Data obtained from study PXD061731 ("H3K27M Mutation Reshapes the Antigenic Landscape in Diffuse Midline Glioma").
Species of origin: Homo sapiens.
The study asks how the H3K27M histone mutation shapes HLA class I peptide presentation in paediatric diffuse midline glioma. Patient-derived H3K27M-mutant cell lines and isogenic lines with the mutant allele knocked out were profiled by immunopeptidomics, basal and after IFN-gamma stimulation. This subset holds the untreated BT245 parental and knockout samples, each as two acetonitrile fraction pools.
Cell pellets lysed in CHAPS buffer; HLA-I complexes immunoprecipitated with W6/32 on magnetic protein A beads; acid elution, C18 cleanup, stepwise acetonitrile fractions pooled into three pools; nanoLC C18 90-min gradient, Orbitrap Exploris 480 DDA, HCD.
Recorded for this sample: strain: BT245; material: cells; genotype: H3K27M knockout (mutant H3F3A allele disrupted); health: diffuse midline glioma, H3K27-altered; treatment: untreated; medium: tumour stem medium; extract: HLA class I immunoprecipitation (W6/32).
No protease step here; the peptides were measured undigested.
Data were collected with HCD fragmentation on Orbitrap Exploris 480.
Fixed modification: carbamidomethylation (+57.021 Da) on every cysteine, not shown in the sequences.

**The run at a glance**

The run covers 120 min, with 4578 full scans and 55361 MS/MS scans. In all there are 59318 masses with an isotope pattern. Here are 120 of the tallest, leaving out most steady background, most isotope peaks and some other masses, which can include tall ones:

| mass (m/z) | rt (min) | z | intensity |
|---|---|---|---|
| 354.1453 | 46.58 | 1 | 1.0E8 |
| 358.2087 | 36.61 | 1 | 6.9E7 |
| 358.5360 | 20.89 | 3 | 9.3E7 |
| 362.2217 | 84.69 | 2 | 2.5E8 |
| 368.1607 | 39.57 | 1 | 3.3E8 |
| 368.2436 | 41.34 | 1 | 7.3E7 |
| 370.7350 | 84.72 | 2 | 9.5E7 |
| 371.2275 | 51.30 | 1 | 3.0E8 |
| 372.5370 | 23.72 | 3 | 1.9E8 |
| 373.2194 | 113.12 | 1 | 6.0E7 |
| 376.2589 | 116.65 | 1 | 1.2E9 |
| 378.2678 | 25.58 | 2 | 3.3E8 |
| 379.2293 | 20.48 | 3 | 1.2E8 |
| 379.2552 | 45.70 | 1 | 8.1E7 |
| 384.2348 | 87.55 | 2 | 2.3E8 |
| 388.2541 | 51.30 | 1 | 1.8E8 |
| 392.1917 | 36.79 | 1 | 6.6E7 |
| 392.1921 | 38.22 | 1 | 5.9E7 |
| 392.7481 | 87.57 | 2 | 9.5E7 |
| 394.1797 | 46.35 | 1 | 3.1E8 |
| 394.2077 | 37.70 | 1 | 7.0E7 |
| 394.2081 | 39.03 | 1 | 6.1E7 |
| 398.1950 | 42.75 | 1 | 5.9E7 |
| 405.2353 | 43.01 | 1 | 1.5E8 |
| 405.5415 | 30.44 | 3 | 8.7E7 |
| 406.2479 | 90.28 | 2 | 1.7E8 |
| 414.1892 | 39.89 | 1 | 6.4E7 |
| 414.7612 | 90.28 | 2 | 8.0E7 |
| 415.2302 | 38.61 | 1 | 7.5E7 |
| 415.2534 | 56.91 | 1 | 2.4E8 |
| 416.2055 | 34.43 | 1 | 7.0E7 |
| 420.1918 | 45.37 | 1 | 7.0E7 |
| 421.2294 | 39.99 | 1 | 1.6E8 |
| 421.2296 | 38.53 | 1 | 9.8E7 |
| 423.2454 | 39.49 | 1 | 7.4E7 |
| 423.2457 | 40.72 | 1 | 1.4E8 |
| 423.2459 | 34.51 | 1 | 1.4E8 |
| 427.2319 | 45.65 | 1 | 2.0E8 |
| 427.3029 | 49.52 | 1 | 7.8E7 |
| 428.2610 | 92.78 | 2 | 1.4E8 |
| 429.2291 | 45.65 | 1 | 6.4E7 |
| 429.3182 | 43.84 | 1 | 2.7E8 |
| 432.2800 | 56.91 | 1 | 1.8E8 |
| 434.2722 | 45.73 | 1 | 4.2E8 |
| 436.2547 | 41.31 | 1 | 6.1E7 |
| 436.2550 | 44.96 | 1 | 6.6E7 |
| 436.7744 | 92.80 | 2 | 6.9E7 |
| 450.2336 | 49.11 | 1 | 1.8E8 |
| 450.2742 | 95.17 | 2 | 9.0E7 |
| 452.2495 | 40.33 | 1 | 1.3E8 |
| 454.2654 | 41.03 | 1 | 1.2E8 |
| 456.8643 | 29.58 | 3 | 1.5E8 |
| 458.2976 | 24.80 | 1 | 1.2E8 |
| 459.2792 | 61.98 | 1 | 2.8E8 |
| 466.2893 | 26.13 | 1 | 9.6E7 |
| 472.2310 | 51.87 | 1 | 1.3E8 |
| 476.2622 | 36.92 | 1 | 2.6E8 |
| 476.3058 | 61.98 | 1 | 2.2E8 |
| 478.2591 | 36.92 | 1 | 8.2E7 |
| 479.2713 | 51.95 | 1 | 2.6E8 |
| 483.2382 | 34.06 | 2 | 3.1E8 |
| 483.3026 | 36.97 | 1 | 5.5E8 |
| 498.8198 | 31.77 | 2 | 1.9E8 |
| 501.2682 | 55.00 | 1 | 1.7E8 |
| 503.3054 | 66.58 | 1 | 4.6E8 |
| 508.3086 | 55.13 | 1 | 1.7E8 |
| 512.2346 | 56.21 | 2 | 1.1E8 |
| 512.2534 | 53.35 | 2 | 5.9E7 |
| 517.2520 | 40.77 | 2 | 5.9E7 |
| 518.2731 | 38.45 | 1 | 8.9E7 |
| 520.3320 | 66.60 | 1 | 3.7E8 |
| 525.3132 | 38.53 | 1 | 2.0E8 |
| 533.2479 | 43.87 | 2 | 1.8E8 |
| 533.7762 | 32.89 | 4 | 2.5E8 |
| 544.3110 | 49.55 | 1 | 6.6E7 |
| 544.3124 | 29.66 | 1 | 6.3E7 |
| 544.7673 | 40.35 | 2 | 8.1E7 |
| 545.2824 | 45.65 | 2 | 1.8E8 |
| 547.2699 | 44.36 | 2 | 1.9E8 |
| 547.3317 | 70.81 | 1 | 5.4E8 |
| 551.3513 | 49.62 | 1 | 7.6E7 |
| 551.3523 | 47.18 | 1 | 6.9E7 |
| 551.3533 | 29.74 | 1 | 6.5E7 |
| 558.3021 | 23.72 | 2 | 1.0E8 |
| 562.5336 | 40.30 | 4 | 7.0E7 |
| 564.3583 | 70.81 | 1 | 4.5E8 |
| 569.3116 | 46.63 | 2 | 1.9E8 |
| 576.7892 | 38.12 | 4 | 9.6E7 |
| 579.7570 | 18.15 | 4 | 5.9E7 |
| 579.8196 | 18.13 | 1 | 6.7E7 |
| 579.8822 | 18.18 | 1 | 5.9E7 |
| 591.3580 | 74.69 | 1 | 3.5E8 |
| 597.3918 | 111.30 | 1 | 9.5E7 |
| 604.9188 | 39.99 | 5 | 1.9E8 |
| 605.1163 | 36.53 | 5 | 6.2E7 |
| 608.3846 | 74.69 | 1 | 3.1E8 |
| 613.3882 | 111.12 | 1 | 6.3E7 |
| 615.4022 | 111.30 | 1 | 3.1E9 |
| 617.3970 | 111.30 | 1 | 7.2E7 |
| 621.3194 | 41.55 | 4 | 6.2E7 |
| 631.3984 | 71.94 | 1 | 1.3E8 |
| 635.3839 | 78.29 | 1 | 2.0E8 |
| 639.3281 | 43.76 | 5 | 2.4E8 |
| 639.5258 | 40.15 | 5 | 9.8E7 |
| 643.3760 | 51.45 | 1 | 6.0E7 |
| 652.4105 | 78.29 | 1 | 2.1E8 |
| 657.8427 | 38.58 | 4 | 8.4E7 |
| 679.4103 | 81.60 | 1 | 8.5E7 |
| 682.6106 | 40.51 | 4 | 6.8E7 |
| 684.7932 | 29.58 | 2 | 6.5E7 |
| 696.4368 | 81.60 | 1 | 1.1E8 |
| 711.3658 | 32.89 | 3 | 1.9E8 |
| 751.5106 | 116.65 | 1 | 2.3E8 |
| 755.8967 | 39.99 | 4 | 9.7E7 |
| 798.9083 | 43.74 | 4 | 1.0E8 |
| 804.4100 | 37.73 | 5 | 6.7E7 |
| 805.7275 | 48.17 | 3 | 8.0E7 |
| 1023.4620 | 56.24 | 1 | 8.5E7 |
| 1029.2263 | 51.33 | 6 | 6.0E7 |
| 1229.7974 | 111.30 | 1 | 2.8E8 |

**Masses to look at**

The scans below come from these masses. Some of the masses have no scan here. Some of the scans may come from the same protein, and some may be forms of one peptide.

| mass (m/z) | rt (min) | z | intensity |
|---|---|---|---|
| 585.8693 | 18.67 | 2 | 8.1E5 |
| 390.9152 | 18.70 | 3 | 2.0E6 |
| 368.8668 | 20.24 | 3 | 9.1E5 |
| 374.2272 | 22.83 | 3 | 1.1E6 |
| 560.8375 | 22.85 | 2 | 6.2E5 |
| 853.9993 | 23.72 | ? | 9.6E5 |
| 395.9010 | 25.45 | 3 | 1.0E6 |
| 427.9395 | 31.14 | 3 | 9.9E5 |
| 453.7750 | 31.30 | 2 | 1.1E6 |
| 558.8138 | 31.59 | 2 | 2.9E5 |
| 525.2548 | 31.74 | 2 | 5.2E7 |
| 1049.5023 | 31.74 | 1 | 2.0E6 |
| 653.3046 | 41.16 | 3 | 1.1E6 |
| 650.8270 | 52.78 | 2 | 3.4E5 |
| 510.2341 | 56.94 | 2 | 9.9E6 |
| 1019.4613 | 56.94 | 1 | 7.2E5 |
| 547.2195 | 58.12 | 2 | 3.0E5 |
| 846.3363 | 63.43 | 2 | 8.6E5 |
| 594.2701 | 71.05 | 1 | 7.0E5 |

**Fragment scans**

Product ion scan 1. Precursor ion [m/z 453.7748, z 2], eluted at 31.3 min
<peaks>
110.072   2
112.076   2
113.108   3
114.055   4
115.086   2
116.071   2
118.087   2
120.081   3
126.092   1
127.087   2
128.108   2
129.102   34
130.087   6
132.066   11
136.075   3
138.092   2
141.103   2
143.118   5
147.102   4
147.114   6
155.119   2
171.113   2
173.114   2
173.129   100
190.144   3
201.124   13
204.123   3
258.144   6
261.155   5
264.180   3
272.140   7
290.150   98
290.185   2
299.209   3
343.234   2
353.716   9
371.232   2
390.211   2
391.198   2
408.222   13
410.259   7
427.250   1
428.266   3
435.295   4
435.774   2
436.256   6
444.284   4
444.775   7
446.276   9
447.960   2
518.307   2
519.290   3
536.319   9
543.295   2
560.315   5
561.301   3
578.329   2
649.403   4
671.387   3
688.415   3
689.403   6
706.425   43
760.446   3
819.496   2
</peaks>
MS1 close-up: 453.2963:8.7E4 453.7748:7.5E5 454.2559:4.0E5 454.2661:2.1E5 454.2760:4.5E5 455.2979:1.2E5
Assignment: SLGLKFNK (confidence 99%)
Protein: Serine/threonine-protein phosphatase PGAM5, mitochondrial (PGAM5, Q96HS1)
Explained peaks:
y1 147.114
y2 261.155
y3 408.222
y4 536.319
y5 649.403
y6 706.425
y6 2+ 353.716
y7 819.496
y7 2+ 410.259
b2 201.124
b3 258.144
b4 371.232
b7 760.446
y1-H2O 129.102
y1-NH3 130.087
y3-H2O 390.211
y3-NH3 391.198
y4-H2O 518.307
y4-NH3 519.290
y6-NH3 689.403
a2 173.129
a4 343.234
parent-H2O 2+ 444.775
LG-CO internal 143.118
LG internal 171.113
GLK internal 299.209
GLKF internal 446.276
F immonium 120.081

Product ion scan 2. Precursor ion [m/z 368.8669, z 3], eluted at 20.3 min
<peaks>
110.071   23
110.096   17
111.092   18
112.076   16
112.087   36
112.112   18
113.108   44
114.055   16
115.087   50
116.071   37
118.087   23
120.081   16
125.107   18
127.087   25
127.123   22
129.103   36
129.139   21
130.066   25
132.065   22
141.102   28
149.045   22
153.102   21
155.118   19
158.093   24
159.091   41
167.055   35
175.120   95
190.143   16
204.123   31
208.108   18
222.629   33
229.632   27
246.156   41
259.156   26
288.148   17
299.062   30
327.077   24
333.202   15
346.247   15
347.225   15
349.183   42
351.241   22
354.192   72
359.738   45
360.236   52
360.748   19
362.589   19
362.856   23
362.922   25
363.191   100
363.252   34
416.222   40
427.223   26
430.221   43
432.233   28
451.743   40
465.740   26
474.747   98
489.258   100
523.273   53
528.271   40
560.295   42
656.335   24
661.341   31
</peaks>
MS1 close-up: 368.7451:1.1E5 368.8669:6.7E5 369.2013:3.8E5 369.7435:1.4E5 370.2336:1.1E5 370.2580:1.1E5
Assignment: RMRTAGWAR (confidence 99%)
Protein: Protocadherin-7 (PCDH7, O60245)
Explained peaks:
y1 175.120
y2 246.156
y3 432.233
y4 489.258
y5 560.295
y6 661.341
y8 2+ 474.747
b2 288.148
b3 2+ 222.629
b7 2+ 430.221
b8 2+ 465.740
y1-NH3 158.093
y3-NH3 2+ 208.108
b3-NH3 427.223
b4-NH3 528.271
b6-NH3 656.335
parent-NH3 3+ 363.191
R-NH3 immonium 112.087
W immonium 159.091

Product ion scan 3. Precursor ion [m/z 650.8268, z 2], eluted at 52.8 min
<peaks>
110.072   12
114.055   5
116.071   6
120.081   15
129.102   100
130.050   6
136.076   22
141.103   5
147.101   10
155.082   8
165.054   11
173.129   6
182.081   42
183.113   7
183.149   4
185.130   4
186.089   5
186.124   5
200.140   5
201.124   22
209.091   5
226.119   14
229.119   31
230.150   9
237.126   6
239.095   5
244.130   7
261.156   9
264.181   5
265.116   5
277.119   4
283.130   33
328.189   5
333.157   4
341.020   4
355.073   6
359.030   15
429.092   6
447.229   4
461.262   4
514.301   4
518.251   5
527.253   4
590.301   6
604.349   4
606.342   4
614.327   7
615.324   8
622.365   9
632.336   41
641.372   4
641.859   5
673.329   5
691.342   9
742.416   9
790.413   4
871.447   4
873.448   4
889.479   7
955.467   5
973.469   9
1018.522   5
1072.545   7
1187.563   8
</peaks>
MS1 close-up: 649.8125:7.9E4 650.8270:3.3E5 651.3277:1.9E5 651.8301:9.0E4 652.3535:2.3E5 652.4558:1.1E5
Assignment: IDVTKGQFETY (confidence 99%)
Protein: Acid ceramidase (ASAH1, Q13510)
Explained peaks:
y1 182.081
y2 283.130
y8 973.469
y9 1072.545
y10 1187.563
b2 229.119
b3 328.189
b7 742.416
b8 889.479
b9 1018.522
y2-H2O 265.116
y8-H2O 955.467
a2 201.124
GQF internal 333.157
F immonium 120.081
Y immonium 136.076

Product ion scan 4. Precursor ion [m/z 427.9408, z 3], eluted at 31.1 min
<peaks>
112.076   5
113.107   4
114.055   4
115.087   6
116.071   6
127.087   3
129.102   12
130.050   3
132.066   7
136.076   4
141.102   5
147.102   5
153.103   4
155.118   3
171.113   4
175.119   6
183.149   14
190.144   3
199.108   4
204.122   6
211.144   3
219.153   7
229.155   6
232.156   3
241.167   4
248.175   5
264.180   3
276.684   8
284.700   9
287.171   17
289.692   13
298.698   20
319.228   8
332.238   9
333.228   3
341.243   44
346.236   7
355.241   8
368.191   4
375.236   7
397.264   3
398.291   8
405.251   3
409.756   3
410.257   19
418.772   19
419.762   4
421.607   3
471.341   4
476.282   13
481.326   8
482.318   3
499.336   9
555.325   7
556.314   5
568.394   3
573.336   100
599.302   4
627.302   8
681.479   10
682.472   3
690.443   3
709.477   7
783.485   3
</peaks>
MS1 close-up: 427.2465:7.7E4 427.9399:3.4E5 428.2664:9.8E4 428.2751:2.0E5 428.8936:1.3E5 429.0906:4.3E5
Assignment: RIKTPIPTSLR (confidence 99%)
Protein: Large ribosomal subunit protein uL14m (MRPL14, Q6P1L8)
Explained peaks:
y1 175.119
y3 375.236
y4 476.282
y5 573.336
y5 2+ 287.171
b3 398.291
b4 499.336
b5 2+ 298.698
b6 709.477
b6 2+ 355.241
y5-H2O 555.325
y5-NH3 556.314
b2-NH3 2+ 127.087
b4-H2O 481.326
b4-H2O 2+ 241.167
b5-H2O 2+ 289.692
b6-H2O 2+ 346.236
a4 471.341
a6 681.479
TP-CO internal 171.113
PI-CO internal 183.149
TP internal 199.108
PI internal 211.144

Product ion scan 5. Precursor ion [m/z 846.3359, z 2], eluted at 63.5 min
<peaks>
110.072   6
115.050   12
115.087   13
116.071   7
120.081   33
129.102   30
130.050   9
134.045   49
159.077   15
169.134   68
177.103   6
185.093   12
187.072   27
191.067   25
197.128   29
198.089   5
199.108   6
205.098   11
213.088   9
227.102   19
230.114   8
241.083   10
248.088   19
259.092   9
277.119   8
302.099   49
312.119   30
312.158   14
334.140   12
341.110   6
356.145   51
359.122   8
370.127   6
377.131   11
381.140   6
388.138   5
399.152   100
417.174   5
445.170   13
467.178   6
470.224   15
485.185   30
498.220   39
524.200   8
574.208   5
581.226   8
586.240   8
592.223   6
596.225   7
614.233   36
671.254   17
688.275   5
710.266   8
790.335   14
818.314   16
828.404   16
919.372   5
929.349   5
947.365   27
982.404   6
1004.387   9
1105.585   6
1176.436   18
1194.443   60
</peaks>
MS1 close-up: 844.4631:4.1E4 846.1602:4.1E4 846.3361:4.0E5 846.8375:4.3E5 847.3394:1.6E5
Assignment: DADPVPEEEEGFEGGD (confidence 99%)
Protein: Drebrin (DBN1, Q16643)
Explained peaks:
y1 134.045
y2 191.067
y3 248.088
y4 377.131
y5 524.200
y6 581.226
y7 710.266
y11 1194.443
b2 187.072
b3 302.099
b4 399.152
b5 498.220
b9 982.404
y4-H2O 359.122
y11-H2O 1176.436
b4-H2O 381.140
a2 159.077
a5 470.224
GG internal 115.050
PV-CO internal 169.134
GF-CO internal 177.103
DP-CO internal 185.093
PV internal 197.128
PE-CO internal 199.108
GF internal 205.098
DP internal 213.088
PE internal 227.102
EE-H2O internal 241.083
EE internal 259.092
FE internal 277.119
DPV internal 312.158
EGF internal 334.140
PEE internal 356.145
EEE-H2O internal 370.127
EEE internal 388.138
PEEE internal 485.185
PEEEE internal 614.233
PEEEEG internal 671.254
F immonium 120.081

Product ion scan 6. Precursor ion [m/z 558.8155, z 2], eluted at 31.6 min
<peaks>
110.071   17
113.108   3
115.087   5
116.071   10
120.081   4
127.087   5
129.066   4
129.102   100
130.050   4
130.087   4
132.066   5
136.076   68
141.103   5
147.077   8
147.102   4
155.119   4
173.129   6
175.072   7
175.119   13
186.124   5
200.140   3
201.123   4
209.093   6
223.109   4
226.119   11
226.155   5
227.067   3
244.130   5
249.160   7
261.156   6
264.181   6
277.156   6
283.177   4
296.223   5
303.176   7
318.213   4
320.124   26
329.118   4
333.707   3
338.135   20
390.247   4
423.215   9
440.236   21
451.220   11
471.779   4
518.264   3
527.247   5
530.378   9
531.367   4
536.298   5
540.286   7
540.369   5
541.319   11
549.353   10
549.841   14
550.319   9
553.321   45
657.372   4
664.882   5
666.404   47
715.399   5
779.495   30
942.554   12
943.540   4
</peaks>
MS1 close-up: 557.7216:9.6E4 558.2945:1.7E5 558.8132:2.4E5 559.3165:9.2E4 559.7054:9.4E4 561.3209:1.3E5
Assignment: SSYLIIHQR (confidence 80%); SSYLLIHQR (confidence 15%)
Protein: Zinc finger protein 397 (ZNF397, Q8NF99) (or a close relative)
Explained peaks for the first candidate:
y1 175.119
y2 303.176
y3 440.236
y4 553.321
y5 666.404
y5 2+ 333.707
y6 779.495
y6 2+ 390.247
y7 942.554
y7 2+ 471.779
b2 175.072
b3 338.135
b4 451.220
y3-NH3 423.215
y4-NH3 536.298
b3-H2O 320.124
a2 147.077
YL-CO internal 249.160
YL internal 277.156
H immonium 110.071
Y immonium 136.076

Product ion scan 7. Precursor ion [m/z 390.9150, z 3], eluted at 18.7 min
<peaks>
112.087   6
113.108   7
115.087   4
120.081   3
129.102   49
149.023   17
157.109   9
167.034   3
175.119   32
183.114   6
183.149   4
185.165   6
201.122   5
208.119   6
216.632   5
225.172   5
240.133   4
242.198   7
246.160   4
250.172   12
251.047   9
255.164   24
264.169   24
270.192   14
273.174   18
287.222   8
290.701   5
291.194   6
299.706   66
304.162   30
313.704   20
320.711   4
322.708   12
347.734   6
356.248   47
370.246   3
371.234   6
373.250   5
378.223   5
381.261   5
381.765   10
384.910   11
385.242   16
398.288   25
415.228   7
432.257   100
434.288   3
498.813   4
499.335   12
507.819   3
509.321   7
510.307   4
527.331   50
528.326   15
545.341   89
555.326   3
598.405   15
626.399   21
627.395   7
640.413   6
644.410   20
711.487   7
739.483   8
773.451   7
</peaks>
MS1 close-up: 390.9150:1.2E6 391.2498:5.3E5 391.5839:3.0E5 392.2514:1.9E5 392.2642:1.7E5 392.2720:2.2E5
Assignment: RIKEVLKER (confidence 99%)
Protein: Biorientation of chromosomes in cell division protein 1-like 1 (BOD1L1, Q8NFC6)
Explained peaks:
y1 175.119
y2 304.162
y3 432.257
y3 2+ 216.632
y4 545.341
y4 2+ 273.174
y5 644.410
y5 2+ 322.708
y6 773.451
y8 2+ 507.819
b2 270.192
b3 398.288
b4 527.331
b4 2+ 264.169
b5 626.399
b5 2+ 313.704
b6 739.483
b6 2+ 370.246
b7 2+ 434.288
b8 2+ 498.813
y1-H2O 157.109
y3-NH3 415.228
y3-NH3 2+ 208.119
y6-H2O 2+ 378.223
b3-NH3 381.261
b4-H2O 509.321
b4-NH3 510.307
b4-H2O 2+ 255.164
a2 242.198
a4 499.335
a5 598.405
a6 711.487
parent-H2O 3+ 384.910
parent-NH3 3+ 385.242
R-NH3 immonium 112.087

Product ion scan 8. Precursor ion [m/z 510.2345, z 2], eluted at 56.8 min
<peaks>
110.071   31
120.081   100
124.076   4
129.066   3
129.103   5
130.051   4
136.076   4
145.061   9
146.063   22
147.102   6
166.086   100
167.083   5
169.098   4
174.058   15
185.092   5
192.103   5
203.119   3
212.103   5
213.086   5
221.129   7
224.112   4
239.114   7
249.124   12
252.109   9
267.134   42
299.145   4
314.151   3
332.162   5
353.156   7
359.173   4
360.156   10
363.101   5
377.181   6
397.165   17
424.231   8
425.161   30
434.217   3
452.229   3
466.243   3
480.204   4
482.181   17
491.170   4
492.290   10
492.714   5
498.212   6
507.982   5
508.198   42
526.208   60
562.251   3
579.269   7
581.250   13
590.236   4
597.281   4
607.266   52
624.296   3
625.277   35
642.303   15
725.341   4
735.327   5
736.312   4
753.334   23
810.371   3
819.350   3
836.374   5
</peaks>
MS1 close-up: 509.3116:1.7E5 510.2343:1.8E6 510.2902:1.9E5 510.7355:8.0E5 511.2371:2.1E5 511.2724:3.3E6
Assignment: [+42.0106]-MNHTVQTF (confidence 99%)
Protein: Interferon-induced transmembrane protein 3 (IFITM3, Q01628) (or a close relative)
Explained peaks:
y1 166.086
y2 267.134
b1 174.058
b3 425.161
b4 526.208
b5 625.277
b6 753.334
y2-H2O 249.124
y3-H2O 377.181
b4-H2O 508.198
b5-H2O 607.266
b6-H2O 735.327
b6-NH3 736.312
b7-H2O 836.374
a1 146.063
a3 397.165
a4 498.212
a5 597.281
a6 725.341
NH-CO internal 224.112
HT internal 239.114
NH internal 252.109
NHT internal 353.156
NHTV internal 452.229
HTVQ internal 466.243
H immonium 110.071
F immonium 120.081

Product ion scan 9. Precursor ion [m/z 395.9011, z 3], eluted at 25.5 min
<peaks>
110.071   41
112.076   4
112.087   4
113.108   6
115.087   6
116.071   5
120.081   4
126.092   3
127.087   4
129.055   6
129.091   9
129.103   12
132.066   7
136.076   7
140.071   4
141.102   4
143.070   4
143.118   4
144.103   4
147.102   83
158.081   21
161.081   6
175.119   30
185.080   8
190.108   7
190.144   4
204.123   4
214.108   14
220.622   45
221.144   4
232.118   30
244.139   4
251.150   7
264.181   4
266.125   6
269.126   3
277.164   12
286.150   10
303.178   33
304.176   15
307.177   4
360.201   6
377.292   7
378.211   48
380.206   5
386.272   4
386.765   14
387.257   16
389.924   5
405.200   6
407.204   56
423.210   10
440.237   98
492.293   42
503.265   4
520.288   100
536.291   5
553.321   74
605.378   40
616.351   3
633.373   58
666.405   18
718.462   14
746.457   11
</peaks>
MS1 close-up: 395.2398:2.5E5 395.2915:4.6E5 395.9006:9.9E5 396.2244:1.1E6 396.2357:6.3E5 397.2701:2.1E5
Assignment: RSYLIIHQR (confidence 99%)
Protein: Zinc finger protein 397 (ZNF397, Q8NF99)
Explained peaks:
y1 175.119
y2 303.178
y3 440.237
y3 2+ 220.622
y4 553.321
y4 2+ 277.164
y5 666.405
b2 244.139
b3 407.204
b4 520.288
b5 633.373
b6 746.457
y2-NH3 286.150
y3-NH3 423.210
y4-NH3 536.291
b4-NH3 503.265
b5-NH3 616.351
a4 492.293
a5 605.378
a6 718.462
IH internal 251.150
HQ internal 266.125
H immonium 110.071
R-NH3 immonium 112.087
Y immonium 136.076

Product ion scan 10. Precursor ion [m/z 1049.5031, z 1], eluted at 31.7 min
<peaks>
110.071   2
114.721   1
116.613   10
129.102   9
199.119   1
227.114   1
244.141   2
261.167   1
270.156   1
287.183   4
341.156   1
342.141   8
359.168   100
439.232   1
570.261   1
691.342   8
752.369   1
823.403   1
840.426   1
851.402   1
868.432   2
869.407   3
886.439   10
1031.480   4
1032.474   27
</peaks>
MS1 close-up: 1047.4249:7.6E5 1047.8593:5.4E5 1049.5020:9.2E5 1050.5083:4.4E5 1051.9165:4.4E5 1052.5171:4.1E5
Assignment: RSDPGGGGLAY (confidence 90%)
Protein: RNA-binding protein MEX3B (MEX3B, Q6ZN04)
Explained peaks:
y8 691.342
b2 244.141
b3 359.168
b6 570.261
b10 868.432
b10-NH3 851.402
parent-NH3 1032.474
PGGGGL internal 439.232

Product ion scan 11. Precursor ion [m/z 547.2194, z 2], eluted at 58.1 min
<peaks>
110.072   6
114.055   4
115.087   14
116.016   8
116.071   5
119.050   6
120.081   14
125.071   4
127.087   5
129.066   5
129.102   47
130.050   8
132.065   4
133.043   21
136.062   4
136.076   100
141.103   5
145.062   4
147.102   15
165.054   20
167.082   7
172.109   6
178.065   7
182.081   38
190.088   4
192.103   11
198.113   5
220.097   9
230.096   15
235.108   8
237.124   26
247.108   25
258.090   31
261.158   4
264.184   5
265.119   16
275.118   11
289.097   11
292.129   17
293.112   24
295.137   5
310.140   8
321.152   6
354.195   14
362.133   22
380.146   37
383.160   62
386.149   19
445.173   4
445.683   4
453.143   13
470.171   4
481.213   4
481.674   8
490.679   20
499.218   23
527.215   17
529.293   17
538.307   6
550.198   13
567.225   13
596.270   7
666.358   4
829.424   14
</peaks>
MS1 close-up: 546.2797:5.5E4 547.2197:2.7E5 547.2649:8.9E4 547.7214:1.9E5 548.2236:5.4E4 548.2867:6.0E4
Assignment: YTDFPCQY (confidence 99%)
Protein: Protein phosphatase 1 regulatory subunit 3B (PPP1R3B, Q86XI6)
Explained peaks:
y1 182.081
y2 310.140
y3 470.171
y4 567.225
b2 265.119
b3 380.146
b4 527.215
y2-H2O 292.129
y2-NH3 293.112
y3-NH3 453.143
y4-NH3 550.198
b2-H2O 247.108
b3-H2O 362.133
a2 237.124
a4 499.218
PC-CO internal 230.096
PC internal 258.090
CQ internal 289.097
PCQ internal 386.149
F immonium 120.081
C(cam) immonium 133.043
Y immonium 136.076

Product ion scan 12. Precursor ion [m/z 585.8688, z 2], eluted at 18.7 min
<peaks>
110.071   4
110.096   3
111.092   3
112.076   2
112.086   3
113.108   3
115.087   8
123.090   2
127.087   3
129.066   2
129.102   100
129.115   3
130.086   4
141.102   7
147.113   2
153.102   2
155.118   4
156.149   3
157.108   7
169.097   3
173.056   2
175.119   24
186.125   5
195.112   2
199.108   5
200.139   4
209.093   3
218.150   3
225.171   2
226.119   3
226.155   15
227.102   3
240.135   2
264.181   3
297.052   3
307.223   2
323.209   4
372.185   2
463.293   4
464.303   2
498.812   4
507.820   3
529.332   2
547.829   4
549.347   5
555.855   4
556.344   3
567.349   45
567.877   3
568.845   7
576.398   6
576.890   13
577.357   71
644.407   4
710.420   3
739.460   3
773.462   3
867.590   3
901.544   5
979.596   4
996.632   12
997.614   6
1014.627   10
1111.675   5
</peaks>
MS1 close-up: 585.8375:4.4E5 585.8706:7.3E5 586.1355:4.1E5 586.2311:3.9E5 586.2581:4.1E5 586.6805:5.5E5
The same neutral mass as scan 7, at another charge and at about the same time. The peaks in common include that scan's b8 2+, y1, y5, y6 and y8 2+.
Assignment: RIKEVLKER (confidence 70%); RIEKREVLK (confidence 25%)
Protein: Biorientation of chromosomes in cell division protein 1-like 1 (BOD1L1, Q8NFC6), if the peptide is right
Explained peaks for the first candidate:
y1 175.119
y5 644.407
y6 773.462
y7 901.544
y8 1014.627
y8 2+ 507.820
b7 867.590
b8 996.632
b8 2+ 498.812
y1-H2O 157.108
y8-NH3 997.614
b8-NH3 979.596
a1 129.115
parent-NH3 2+ 577.357
R-NH3 immonium 112.086

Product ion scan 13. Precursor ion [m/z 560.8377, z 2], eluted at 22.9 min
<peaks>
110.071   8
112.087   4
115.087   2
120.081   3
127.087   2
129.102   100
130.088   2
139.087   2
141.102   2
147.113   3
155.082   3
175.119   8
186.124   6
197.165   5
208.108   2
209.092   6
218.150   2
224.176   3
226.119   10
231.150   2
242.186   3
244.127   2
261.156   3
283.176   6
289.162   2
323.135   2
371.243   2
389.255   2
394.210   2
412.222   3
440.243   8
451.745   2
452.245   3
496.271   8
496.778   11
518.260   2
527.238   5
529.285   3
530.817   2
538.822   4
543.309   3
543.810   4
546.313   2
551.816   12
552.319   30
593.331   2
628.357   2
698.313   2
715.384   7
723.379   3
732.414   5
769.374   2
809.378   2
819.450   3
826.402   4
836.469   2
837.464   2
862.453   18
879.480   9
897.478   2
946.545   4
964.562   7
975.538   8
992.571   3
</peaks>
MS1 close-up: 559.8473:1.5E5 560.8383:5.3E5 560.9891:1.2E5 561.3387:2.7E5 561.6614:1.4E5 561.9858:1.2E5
Assignment: KLFSVTRNR (confidence 99%)
Protein: Nuclear pore complex protein Nup160 (NUP160, Q12769)
Explained peaks:
y1 175.119
y2 289.162
y4 546.313
y6 732.414
y7 879.480
y7 2+ 440.243
y8 992.571
b2 242.186
b3 389.255
b8 946.545
y4-NH3 529.285
y5-NH3 628.357
y6-NH3 715.384
y7-NH3 862.453
y8-NH3 975.538
b2-H2O 224.176
b3-H2O 371.243
parent-NH3 2+ 552.319
R-NH3 immonium 112.087
F immonium 120.081

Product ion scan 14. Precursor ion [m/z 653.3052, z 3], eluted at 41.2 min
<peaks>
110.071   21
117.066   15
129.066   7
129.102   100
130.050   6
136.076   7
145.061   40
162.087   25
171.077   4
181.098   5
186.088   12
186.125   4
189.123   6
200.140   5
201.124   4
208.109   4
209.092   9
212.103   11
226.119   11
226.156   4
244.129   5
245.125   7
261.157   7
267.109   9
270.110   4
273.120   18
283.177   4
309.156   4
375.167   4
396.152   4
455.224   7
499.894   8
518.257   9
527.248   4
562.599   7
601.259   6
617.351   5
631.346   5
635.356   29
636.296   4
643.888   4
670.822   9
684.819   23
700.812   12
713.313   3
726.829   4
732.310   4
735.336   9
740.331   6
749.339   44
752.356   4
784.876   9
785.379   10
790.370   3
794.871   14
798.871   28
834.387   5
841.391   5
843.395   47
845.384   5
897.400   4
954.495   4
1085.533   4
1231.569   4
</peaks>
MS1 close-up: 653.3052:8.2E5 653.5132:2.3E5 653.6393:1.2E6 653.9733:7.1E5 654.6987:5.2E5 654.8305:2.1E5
Assignment: SGQPPNYEMLKEEHEVA (confidence 99%)
Protein: Interferon-induced transmembrane protein 3 (IFITM3, Q01628)
Explained peaks:
y2 189.123
y4 455.224
y6 713.313
y8 954.495
y9 1085.533
y13 2+ 794.871
y14 2+ 843.395
y14 3+ 562.599
b2 145.061
b3 273.120
y14-H2O 2+ 834.387
a2 117.066
a3 245.125
PPN internal 309.156
PNY internal 375.167
EEH internal 396.152
PPNYE internal 601.259
H immonium 110.071
Y immonium 136.076

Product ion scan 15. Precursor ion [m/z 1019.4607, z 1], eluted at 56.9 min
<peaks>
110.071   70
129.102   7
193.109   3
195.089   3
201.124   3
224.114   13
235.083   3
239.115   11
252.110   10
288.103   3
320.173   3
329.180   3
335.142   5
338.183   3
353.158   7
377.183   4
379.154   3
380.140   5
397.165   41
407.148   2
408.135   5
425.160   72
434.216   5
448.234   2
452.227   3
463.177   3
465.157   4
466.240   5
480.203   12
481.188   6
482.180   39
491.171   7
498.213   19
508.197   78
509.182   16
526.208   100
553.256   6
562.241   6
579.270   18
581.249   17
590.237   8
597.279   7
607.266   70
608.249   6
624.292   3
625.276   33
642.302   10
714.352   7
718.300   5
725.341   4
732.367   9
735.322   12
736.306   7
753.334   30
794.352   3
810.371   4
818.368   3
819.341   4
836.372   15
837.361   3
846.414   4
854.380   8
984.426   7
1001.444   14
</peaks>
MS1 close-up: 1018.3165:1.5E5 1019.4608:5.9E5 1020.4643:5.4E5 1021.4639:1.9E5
The same neutral mass as scan 8, in a different charge state and at about the same time. Recurring here: scan 8's b3, b4, b5 and b6.
Assignment: [+42.0106]-MNHTVQTF (confidence 99%)
Protein: Interferon-induced transmembrane protein 3 (IFITM3, Q01628) (or a close relative)
Explained peaks:
y6 732.367
y7 846.414
b2 288.103
b3 425.160
b4 526.208
b5 625.276
b6 753.334
b7 854.380
y3-H2O 377.183
y6-H2O 714.352
b4-H2O 508.197
b4-NH3 509.182
b5-H2O 607.266
b5-NH3 608.249
b6-H2O 735.322
b6-NH3 736.306
b7-H2O 836.372
b7-NH3 837.361
a3 397.165
a4 498.213
a5 597.279
a6 725.341
parent-H2O 1001.444
TV internal 201.124
NH-CO internal 224.114
HT internal 239.115
NH internal 252.110
HTV-H2O internal 320.173
TVQ internal 329.180
HTV internal 338.183
NHT internal 353.158
NHTV internal 452.227
HTVQ internal 466.240
H immonium 110.071

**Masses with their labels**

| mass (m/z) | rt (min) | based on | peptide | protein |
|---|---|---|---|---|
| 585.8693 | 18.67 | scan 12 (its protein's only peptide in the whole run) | RIKEVLKER (uncertain) | BOD1L1, if the peptide is right (rests on one peptide) |
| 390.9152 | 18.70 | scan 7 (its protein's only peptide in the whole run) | RIKEVLKER | BOD1L1 (rests on one peptide) |
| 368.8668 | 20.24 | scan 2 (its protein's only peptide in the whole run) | RMRTAGWAR | PCDH7 (rests on one peptide) |
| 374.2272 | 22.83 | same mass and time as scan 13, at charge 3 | KLFSVTRNR | NUP160 |
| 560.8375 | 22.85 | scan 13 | KLFSVTRNR | NUP160 |
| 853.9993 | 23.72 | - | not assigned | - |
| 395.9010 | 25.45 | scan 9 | RSYLIIHQR | ZNF397 |
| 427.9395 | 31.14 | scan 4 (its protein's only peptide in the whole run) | RIKTPIPTSLR | MRPL14 (rests on one peptide) |
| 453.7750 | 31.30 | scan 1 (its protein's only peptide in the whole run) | SLGLKFNK | PGAM5 (rests on one peptide) |
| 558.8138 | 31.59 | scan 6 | SSYLIIHQR (I or L uncertain) | ZNF397 (or a close relative) |
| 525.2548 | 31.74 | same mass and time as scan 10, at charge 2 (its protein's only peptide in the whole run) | RSDPGGGGLAY | MEX3B (rests on one peptide) |
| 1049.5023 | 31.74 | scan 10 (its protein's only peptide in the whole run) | RSDPGGGGLAY | MEX3B (rests on one peptide) |
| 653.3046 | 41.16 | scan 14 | SGQPPNYEMLKEEHEVA | IFITM3 |
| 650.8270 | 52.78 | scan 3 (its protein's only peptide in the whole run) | IDVTKGQFETY | ASAH1 (rests on one peptide) |
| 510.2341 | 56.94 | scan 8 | [+42.0106]-MNHTVQTF | IFITM3 (or a close relative) |
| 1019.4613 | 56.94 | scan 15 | [+42.0106]-MNHTVQTF | IFITM3 (or a close relative) |
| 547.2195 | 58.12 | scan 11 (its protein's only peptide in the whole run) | YTDFPCQY | PPP1R3B (rests on one peptide) |
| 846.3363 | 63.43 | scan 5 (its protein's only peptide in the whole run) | DADPVPEEEEGFEGGD | DBN1 (rests on one peptide) |
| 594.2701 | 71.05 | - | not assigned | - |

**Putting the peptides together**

- Scans 6 and 9: 2 peptides of Zinc finger protein 397 (ZNF397, Q8NF99). These scans cover residues 325-333 and 381-389 of its 534 residues. 1 of the peptides could also come from a close relative.
- Scans 8, 14 and 15: 2 peptides of Interferon-induced transmembrane protein 3 (IFITM3, Q01628). These scans cover residues 1-8 and 14-30 of its 133 residues. 1 of the peptides could also come from a close relative.